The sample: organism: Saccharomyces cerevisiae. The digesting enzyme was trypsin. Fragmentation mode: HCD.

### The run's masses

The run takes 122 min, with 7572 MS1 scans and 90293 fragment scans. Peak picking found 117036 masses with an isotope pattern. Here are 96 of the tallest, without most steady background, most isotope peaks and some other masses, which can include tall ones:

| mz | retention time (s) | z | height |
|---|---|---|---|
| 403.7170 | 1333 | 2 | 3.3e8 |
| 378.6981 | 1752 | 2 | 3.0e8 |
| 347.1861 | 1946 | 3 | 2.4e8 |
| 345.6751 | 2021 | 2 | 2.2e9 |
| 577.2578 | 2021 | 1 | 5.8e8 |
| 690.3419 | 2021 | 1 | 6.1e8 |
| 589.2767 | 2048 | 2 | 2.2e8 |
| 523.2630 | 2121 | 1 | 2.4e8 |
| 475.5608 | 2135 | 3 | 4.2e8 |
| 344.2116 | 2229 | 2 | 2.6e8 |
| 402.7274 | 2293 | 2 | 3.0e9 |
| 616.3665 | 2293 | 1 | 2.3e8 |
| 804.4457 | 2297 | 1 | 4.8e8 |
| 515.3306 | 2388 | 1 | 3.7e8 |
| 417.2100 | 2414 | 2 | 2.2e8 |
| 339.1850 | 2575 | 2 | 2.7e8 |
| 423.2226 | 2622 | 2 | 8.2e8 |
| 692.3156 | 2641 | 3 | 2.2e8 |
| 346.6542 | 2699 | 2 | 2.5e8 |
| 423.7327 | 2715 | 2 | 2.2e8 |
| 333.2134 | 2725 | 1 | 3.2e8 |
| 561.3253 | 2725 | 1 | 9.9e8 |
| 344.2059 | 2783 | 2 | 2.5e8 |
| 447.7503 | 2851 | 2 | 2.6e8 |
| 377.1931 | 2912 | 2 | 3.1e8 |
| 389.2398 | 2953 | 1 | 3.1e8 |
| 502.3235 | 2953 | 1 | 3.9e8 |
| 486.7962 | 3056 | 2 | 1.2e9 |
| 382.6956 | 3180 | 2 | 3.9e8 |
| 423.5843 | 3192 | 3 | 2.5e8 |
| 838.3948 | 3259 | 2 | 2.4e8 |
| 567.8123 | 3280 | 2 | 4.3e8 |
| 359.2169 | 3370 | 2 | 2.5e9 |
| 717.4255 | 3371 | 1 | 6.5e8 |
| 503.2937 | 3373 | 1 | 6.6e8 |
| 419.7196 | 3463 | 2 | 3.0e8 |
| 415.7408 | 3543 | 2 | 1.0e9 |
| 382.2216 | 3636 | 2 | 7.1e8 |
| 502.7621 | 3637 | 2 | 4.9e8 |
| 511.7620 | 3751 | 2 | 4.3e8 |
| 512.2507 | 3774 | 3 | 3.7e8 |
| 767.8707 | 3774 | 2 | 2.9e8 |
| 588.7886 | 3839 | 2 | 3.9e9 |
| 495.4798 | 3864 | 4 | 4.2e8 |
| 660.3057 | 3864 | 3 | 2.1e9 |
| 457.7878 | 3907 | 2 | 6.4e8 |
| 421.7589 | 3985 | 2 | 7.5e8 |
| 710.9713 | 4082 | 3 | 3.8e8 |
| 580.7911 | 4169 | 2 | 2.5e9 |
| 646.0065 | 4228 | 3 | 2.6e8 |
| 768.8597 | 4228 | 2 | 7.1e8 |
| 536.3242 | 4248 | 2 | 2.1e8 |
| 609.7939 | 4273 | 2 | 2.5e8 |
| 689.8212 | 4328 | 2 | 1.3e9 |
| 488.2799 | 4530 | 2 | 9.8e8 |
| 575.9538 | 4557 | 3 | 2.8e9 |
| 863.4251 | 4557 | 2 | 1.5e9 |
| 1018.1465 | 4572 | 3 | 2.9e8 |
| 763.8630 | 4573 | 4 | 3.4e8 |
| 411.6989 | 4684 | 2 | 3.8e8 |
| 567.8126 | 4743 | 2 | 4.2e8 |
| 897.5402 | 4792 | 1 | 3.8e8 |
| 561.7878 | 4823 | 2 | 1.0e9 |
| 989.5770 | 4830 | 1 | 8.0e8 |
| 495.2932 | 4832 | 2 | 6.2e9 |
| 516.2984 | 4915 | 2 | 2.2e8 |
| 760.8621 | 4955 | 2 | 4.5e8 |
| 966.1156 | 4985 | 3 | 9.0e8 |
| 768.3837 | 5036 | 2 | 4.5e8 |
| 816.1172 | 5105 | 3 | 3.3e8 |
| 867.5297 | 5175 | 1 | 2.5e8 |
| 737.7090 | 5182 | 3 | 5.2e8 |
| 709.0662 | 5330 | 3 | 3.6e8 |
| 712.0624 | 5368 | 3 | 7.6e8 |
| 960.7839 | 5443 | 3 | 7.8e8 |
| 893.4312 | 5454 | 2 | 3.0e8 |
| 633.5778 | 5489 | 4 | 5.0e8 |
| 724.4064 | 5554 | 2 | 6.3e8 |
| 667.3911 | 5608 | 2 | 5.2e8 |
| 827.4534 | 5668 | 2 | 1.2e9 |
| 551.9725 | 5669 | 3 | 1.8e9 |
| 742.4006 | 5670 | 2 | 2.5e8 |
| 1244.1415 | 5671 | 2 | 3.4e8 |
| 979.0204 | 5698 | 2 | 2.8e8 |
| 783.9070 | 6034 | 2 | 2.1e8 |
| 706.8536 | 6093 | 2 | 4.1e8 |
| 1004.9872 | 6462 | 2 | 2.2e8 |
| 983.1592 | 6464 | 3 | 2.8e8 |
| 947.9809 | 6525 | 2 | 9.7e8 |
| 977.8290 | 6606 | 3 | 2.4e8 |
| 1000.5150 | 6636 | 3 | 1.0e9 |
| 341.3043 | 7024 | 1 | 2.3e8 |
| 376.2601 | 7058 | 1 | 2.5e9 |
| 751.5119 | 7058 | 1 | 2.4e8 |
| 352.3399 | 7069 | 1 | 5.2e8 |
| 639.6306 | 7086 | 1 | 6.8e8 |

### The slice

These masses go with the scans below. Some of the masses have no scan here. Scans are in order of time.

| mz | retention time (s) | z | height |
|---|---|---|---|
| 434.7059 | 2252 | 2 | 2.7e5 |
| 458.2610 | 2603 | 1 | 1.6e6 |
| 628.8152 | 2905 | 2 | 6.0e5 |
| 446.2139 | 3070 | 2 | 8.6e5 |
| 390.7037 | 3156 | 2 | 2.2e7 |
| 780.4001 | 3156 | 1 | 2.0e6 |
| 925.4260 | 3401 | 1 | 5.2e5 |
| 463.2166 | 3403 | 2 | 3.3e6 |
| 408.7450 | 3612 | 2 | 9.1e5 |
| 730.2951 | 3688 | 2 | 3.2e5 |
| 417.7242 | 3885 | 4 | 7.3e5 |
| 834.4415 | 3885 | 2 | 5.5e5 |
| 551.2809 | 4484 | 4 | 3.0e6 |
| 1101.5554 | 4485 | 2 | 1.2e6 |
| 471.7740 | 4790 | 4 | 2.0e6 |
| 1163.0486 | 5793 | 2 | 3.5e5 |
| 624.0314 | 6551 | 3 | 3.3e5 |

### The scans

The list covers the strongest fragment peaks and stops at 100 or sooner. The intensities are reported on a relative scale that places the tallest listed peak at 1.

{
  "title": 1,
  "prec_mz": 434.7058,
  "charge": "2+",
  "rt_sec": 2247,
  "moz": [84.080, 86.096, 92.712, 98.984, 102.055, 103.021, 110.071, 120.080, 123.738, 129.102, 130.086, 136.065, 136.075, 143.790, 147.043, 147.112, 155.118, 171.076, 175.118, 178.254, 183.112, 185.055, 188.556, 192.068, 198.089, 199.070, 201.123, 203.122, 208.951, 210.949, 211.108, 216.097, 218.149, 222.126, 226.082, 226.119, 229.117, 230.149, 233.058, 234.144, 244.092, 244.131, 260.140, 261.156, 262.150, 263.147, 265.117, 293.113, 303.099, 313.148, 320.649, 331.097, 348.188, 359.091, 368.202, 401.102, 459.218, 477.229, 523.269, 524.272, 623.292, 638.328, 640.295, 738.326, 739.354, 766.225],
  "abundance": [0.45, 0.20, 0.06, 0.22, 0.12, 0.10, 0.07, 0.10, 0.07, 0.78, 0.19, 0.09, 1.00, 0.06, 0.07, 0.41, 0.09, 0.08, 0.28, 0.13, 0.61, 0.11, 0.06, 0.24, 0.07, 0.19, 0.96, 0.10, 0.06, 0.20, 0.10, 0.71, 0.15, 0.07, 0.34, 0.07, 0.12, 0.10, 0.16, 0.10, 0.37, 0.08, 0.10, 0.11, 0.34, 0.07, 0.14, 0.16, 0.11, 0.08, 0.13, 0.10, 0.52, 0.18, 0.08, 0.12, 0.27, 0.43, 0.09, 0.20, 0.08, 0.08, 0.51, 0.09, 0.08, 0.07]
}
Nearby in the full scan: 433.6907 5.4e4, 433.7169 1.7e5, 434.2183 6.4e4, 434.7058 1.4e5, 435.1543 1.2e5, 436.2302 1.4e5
Fragment annotation: y1 147.112 | y2 261.156 | y3 348.188 | y4 477.229 | y5 640.295 | y5 2+ 320.649 | y6 739.354 | b2 229.117 | y1-H2O 129.102 | y1-NH3 130.086 | y2-NH3 244.131 | y4-H2O 459.218 | b2-H2O 211.108 | a1 102.055 | a2 201.123 | immonium K-NH3 84.080 | immonium Y 136.075
Call: EVYESNK [very strong]

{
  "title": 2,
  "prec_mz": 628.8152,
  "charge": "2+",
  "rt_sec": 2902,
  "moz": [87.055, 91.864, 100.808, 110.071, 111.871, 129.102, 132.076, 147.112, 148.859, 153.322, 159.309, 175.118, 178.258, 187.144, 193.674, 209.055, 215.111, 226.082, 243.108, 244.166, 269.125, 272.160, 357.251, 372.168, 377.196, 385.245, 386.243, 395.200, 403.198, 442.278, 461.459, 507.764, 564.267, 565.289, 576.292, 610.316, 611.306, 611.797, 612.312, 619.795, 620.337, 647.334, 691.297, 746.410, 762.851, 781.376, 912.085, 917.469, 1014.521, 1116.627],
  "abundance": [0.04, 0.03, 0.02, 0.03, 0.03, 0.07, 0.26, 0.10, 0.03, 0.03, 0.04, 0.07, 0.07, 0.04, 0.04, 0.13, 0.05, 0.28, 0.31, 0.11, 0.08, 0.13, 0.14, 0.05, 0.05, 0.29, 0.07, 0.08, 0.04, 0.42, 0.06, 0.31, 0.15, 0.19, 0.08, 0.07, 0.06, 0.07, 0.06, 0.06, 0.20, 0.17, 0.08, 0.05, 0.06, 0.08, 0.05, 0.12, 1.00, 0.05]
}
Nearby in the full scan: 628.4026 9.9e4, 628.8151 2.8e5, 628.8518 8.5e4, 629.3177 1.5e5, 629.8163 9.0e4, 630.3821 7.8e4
Fragment annotation: y1 147.112 | y6 576.292 | y7 647.334 | y8 746.410 | y10 917.469 | y11 1014.521 | y11 2+ 507.764 | b2 243.108 | y1-H2O 129.102 | b2-NH3 226.082 | a1 87.055 | a2 215.111 | int(PGN) 269.125
Call: NQPGNVAAAEASK [very strong]

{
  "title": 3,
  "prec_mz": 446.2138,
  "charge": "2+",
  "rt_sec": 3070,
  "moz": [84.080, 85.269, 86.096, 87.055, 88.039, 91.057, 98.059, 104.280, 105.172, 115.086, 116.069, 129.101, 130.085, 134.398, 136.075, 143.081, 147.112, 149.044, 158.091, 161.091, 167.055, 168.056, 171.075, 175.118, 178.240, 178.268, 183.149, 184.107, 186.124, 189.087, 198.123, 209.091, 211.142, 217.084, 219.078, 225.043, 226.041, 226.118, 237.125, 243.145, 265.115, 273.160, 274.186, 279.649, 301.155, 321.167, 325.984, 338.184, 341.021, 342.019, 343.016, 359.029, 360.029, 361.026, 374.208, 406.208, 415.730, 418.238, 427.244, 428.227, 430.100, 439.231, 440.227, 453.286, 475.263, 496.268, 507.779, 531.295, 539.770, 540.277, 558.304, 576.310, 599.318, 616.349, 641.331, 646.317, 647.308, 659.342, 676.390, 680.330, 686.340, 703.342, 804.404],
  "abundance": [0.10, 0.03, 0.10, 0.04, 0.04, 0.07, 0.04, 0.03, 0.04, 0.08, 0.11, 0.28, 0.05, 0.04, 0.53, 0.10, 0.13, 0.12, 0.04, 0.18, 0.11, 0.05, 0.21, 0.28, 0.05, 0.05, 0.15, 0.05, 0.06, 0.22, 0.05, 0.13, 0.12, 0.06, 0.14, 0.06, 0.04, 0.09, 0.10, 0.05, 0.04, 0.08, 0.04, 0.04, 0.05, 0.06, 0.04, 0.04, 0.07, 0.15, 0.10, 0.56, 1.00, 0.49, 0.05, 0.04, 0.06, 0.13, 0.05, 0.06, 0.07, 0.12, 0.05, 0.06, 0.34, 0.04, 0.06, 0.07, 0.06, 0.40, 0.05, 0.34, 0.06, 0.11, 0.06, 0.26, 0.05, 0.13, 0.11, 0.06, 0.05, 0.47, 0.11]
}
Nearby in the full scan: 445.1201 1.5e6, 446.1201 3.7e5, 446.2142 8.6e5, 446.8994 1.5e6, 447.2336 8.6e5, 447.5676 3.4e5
Fragment annotation: y1 175.118 | y2 338.184 | y3 439.231 | y4 540.277 | y5 703.342 | y6 804.404 | b2 189.087 | y1-NH3 158.091 | b2-H2O 171.075 | a2 161.091 | immonium Y 136.075
Call: STYTTYR [very strong]

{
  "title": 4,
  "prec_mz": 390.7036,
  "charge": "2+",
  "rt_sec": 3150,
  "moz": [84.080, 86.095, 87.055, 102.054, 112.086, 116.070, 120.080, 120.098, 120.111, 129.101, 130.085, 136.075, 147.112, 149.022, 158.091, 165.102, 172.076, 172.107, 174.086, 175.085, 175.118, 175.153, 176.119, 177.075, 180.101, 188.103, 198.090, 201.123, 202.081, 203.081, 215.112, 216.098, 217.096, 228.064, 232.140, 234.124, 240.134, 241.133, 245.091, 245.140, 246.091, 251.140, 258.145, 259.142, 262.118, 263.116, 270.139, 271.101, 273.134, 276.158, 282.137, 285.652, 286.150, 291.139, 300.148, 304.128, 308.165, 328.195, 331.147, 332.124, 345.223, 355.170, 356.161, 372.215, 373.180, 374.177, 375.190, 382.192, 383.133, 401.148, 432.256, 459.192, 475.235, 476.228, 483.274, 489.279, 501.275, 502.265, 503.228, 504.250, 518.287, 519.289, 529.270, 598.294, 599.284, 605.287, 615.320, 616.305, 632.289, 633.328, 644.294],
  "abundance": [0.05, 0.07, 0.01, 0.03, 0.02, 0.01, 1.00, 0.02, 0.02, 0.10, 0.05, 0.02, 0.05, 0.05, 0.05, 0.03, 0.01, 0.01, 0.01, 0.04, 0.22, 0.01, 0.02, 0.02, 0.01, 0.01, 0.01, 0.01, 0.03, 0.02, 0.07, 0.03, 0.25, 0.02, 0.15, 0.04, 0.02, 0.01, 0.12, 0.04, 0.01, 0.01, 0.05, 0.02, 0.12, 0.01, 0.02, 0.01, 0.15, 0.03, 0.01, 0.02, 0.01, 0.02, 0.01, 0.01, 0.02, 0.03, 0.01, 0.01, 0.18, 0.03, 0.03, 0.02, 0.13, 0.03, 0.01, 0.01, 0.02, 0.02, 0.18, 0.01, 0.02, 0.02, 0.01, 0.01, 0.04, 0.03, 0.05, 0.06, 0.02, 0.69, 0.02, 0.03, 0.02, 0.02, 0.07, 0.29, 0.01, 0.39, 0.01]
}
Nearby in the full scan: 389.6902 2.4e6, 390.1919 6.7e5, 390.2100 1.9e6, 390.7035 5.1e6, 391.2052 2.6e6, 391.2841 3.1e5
Fragment annotation: y1 175.118 | y2 232.140 | y3 345.223 | y4 432.256 | y5 519.289 | y6 633.328 | b2 262.118 | y1-NH3 158.091 | y2-NH3 215.112 | y3-NH3 328.195 | y5-H2O 501.275 | y5-NH3 502.265 | y5-H2O 2+ 251.140 | y6-H2O 615.320 | y6-NH3 616.305 | y6-H2O 2+ 308.165 | b2-NH3 245.091 | b3-NH3 332.124 | a2 234.124 | p-NH3 2+ 382.192 | int(NS-CO) 174.086 | int(SI) 201.123 | int(NS) 202.081 | int(SIG-H2O) 240.134 | int(SIG) 258.145 | immonium L/I 86.095 | immonium N 87.055 | immonium R-NH3 112.086 | immonium F 120.080 | y1 isotope 176.119
Call: FNSSIGR [very strong]

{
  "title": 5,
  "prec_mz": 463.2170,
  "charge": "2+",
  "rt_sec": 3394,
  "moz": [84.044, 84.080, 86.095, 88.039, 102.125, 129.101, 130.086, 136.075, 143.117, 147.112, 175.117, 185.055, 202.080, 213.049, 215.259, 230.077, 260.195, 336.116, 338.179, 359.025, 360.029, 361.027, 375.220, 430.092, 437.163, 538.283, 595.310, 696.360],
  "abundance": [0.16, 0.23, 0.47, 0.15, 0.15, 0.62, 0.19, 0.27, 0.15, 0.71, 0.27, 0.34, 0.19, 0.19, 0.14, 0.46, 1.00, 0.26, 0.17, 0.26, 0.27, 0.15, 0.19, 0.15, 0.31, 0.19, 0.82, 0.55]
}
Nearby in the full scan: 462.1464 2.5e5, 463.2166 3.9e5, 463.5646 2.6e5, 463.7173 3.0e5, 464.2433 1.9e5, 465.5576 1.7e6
Fragment annotation: y1 147.112 | y2 260.195 | y3 375.220 | y4 538.283 | y5 595.310 | y6 696.360 | b2 230.077 | y1-H2O 129.101 | y1-NH3 130.086 | b2-NH3 213.049 | a1 88.039 | a2 202.080 | int(GYD) 336.116 | int(TGYD) 437.163 | immonium K-NH3 84.080 | immonium L/I 86.095 | immonium Y 136.075
Call: DNTGYDLK [very strong]

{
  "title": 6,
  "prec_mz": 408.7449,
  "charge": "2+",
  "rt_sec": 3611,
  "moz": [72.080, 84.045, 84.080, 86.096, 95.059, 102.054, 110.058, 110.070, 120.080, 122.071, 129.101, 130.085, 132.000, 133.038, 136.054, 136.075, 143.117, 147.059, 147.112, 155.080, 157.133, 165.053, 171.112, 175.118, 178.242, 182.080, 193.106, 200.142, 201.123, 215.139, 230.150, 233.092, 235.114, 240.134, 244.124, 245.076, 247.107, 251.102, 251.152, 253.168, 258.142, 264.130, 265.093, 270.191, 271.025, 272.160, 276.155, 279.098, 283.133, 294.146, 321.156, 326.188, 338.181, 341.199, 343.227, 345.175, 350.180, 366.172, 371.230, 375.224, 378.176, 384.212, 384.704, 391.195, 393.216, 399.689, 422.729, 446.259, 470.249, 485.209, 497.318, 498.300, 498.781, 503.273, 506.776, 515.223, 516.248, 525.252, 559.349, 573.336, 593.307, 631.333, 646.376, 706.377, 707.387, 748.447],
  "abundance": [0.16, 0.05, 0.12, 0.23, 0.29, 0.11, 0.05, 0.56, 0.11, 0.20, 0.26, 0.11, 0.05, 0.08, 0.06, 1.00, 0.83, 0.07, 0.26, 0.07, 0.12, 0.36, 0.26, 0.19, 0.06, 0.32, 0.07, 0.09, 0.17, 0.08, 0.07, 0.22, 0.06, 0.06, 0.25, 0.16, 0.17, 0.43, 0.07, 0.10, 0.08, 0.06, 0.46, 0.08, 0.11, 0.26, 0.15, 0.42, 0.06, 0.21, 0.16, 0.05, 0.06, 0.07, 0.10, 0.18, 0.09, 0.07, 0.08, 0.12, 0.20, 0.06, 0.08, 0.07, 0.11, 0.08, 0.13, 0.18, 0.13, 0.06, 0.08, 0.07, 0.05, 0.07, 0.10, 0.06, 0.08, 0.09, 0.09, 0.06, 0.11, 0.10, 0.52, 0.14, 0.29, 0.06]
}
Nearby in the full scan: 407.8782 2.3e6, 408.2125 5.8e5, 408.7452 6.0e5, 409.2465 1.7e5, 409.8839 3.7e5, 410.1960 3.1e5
Fragment annotation: y1 147.112 | y2 276.155 | y3 375.224 | y4 446.259 | y5 559.349 | y6 646.376 | b2 171.112 | b3 258.142 | b4 371.230 | y1-H2O 129.101 | y1-NH3 130.085 | b3-H2O 240.134 | a2 143.117 | a3 230.150 | int(SLA) 272.160 | immonium V 72.080 | immonium E-H2O 84.045 | immonium K-NH3 84.080 | immonium L/I 86.096 | immonium E 102.054
Call: AVSLAVEK [very strong]

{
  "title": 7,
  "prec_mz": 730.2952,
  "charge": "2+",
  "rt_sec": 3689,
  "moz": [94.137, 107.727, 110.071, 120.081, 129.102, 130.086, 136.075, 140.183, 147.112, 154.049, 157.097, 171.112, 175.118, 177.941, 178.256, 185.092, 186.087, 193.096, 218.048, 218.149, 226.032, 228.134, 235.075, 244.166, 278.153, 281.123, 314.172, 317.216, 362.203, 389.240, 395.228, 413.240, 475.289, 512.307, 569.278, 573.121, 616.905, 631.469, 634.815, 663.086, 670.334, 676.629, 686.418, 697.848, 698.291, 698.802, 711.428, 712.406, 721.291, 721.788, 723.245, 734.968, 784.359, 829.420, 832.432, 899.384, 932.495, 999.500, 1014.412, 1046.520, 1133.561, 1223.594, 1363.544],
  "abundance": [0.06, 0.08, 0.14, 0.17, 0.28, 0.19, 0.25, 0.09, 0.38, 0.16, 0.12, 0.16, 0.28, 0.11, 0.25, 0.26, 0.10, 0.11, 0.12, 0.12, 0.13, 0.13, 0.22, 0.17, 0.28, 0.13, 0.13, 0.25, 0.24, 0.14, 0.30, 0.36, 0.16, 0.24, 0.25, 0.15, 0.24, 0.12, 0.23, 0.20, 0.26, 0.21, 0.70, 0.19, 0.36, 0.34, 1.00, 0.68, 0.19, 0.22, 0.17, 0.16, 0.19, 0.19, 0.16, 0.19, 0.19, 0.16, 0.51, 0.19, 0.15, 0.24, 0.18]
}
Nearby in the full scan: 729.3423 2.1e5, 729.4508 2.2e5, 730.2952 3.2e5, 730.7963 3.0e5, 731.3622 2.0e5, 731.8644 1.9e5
Fragment annotation: y1 147.112 | y2 278.153 | y5 569.278 | y6 670.334 | y7 784.359 | y8 899.384 | y9 1014.412 | b2 185.092 | y1-H2O 129.102 | y1-NH3 130.086 | b3-H2O 281.123 | a2 157.097 | p-CH4SO 2+ 698.291 | p-H2O 2+ 721.291 | p-NH3 2+ 721.788 | immonium F 120.081
Call: PSNM[+15.9949]DDNTSGFMK [very strong]

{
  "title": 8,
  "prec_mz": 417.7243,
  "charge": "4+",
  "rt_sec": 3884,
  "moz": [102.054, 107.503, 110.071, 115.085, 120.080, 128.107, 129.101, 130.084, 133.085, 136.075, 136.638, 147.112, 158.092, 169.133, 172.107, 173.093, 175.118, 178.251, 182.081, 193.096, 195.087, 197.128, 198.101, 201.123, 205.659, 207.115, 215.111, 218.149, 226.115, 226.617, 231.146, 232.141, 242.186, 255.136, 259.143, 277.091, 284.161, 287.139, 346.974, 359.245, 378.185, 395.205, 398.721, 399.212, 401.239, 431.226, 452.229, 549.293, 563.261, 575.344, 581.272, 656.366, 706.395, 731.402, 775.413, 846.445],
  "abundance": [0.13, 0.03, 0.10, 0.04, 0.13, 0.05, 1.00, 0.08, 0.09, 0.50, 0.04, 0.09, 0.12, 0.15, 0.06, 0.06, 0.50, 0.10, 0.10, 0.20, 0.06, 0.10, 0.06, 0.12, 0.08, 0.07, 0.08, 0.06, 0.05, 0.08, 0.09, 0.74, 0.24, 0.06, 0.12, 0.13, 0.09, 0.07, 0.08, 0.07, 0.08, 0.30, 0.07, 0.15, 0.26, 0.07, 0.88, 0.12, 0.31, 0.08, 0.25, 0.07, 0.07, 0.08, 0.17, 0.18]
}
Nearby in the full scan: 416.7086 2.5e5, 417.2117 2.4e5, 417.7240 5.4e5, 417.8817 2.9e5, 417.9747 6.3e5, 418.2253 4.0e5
Fragment annotation: y1 175.118 | y2 232.141 | y3 395.205 | y4 452.229 | y4 2+ 226.617 | y5 581.272 | b2 242.186 | y1-NH3 158.092 | y2-NH3 215.111 | y5-H2O 563.261 | int(PV-CO) 169.133 | int(TA) 173.093 | int(PV) 197.128 | int(PVS) 284.161 | immonium E 102.054 | immonium F 120.080 | immonium Y 136.075
Call: LKPVSFKDTAEGYGR [strong]

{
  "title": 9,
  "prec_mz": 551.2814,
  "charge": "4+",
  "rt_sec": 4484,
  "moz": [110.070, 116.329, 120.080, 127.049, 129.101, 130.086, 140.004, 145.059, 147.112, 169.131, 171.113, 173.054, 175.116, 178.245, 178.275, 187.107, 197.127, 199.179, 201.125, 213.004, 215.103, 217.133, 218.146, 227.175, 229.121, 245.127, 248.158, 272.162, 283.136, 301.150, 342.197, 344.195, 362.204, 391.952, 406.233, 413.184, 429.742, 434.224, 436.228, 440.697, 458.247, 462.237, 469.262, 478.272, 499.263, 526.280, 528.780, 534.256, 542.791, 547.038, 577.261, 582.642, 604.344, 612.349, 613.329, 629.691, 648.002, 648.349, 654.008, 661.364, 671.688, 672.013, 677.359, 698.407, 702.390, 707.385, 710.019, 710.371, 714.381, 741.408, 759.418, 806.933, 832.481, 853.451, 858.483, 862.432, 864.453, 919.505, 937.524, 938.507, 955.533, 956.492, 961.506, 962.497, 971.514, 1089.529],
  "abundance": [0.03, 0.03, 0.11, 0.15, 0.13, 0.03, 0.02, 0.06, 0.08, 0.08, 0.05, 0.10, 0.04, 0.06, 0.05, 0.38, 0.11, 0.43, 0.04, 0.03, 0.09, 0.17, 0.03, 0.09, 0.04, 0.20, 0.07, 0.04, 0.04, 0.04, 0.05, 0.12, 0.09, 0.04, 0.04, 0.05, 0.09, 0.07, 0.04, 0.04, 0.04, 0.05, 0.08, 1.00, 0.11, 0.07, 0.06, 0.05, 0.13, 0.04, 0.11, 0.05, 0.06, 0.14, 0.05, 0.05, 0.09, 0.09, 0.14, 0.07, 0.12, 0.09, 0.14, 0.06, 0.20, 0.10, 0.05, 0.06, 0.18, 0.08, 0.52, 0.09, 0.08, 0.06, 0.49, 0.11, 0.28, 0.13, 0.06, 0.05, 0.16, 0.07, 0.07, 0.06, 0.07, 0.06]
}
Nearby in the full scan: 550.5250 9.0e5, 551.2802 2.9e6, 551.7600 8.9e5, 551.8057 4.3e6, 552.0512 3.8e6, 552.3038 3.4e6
Fragment annotation: y1 147.112 | y2 218.146 | y4 406.233 | y6 648.349 | y8 832.481 | y9 919.505 | y10 2+ 528.780 | y13 2+ 707.385 | y19 3+ 677.359 | b2 173.054 | y1-H2O 129.101 | y1-NH3 130.086 | y2-NH3 201.125 | a2 145.059 | immonium H 110.070 | immonium F 120.080
Call: GDGSDQTKPLFHSAILETSAK [strong]
Further peaks fit a co-eluting peptide: FPVFIHSQK (2+), giving b2 245.127 | b3 344.195 | b5 604.344 | b6 741.408 | y8 955.533 | b8 956.492

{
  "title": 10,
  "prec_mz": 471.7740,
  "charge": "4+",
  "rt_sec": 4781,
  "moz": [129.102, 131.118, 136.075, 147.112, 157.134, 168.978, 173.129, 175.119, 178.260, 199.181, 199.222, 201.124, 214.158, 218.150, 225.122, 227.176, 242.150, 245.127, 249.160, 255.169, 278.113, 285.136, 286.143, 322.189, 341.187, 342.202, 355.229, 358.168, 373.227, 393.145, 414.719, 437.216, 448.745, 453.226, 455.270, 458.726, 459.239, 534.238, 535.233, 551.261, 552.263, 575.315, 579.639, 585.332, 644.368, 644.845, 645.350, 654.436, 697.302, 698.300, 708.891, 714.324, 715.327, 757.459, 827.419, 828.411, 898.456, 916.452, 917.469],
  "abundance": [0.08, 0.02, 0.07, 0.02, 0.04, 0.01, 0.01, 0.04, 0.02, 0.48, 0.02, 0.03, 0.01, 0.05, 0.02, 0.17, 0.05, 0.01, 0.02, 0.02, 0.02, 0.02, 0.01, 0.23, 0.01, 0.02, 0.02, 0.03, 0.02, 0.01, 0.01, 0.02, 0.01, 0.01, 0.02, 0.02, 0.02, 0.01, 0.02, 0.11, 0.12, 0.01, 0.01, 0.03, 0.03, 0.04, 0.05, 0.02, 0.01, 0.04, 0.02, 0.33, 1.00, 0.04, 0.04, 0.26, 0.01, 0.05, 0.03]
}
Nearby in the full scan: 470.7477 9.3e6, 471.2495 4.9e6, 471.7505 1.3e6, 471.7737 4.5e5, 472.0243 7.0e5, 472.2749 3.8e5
Fragment annotation: y1 147.112 | y2 218.150 | y8 916.452 | y8 2+ 458.726 | y11 2+ 644.845 | y12 2+ 708.891 | b2 242.150 | b3 355.229 | y1-H2O 129.102 | y2-NH3 201.124 | y8-H2O 898.456 | b2-NH3 225.122 | a2 214.158 | y11 2+ isotope 645.350
Call: LQLLKPFKPWDGKDAK [strong]

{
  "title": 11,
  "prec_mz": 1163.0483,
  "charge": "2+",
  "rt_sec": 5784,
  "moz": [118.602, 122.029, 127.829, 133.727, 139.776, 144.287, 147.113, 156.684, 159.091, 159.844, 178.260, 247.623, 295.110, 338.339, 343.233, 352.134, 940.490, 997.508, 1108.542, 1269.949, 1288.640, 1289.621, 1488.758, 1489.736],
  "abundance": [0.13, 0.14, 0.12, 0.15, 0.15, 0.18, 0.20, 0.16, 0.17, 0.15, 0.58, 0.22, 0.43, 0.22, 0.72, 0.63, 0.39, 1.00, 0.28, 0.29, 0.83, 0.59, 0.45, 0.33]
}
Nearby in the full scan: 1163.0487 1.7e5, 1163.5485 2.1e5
Fragment annotation: y1 147.113 | y3 343.233 | y8 940.490 | y9 997.508 | y11 1288.640 | y13 1488.758 | b2 295.110 | b3 352.134 | y10-NH3 1108.542 | immonium W 159.091
Call: M[+15.9949]FGLENESIYQGPEGWQPVK [strong]

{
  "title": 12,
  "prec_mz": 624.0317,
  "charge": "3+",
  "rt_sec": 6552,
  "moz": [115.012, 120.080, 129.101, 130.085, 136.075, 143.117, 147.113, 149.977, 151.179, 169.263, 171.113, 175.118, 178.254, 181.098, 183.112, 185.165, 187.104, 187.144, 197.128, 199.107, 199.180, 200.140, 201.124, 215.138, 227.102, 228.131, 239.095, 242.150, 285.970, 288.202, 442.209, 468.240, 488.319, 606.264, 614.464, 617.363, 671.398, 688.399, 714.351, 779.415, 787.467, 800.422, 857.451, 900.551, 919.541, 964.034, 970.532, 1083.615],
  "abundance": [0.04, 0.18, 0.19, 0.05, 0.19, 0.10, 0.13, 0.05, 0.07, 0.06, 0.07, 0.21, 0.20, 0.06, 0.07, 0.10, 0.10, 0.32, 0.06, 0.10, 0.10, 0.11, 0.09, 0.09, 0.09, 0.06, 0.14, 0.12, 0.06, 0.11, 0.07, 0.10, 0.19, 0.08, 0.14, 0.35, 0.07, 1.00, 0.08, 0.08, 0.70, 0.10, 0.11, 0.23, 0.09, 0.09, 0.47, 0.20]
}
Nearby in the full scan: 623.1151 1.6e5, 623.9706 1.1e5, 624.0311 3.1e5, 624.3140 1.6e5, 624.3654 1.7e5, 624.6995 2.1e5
Fragment annotation: y1 175.118 | y2 288.202 | y4 488.319 | y5 617.363 | y6 688.399 | y7 787.467 | y8 900.551 | b2 200.140 | b7 800.422 | b8 857.451 | b9 970.532 | b10 1083.615 | b2-NH3 183.112 | int(IG-CO) 143.117 | int(IG) 171.113 | int(PE-CO) 199.107 | int(TV) 201.124 | int(PE) 227.102 | immonium F 120.080
Call: AKFPENIGLLVAETVLR [very strong]

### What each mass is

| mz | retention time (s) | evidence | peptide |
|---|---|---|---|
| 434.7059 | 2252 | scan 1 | EVYESNK |
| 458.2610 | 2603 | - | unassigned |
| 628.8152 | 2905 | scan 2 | NQPGNVAAAEASK |
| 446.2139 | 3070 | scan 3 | STYTTYR |
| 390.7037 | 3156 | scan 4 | FNSSIGR |
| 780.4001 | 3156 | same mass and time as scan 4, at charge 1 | FNSSIGR |
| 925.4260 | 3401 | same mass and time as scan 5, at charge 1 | DNTGYDLK |
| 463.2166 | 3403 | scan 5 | DNTGYDLK |
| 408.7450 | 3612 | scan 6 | AVSLAVEK |
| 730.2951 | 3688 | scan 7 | PSNM[+15.9949]DDNTSGFMK |
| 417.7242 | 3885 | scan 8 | LKPVSFKDTAEGYGR |
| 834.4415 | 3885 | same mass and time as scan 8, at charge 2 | LKPVSFKDTAEGYGR |
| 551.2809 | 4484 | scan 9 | GDGSDQTKPLFHSAILETSAK |
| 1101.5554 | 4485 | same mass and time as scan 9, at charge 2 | GDGSDQTKPLFHSAILETSAK |
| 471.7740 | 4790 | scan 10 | LQLLKPFKPWDGKDAK |
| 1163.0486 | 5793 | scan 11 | M[+15.9949]FGLENESIYQGPEGWQPVK |
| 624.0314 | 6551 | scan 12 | AKFPENIGLLVAETVLR |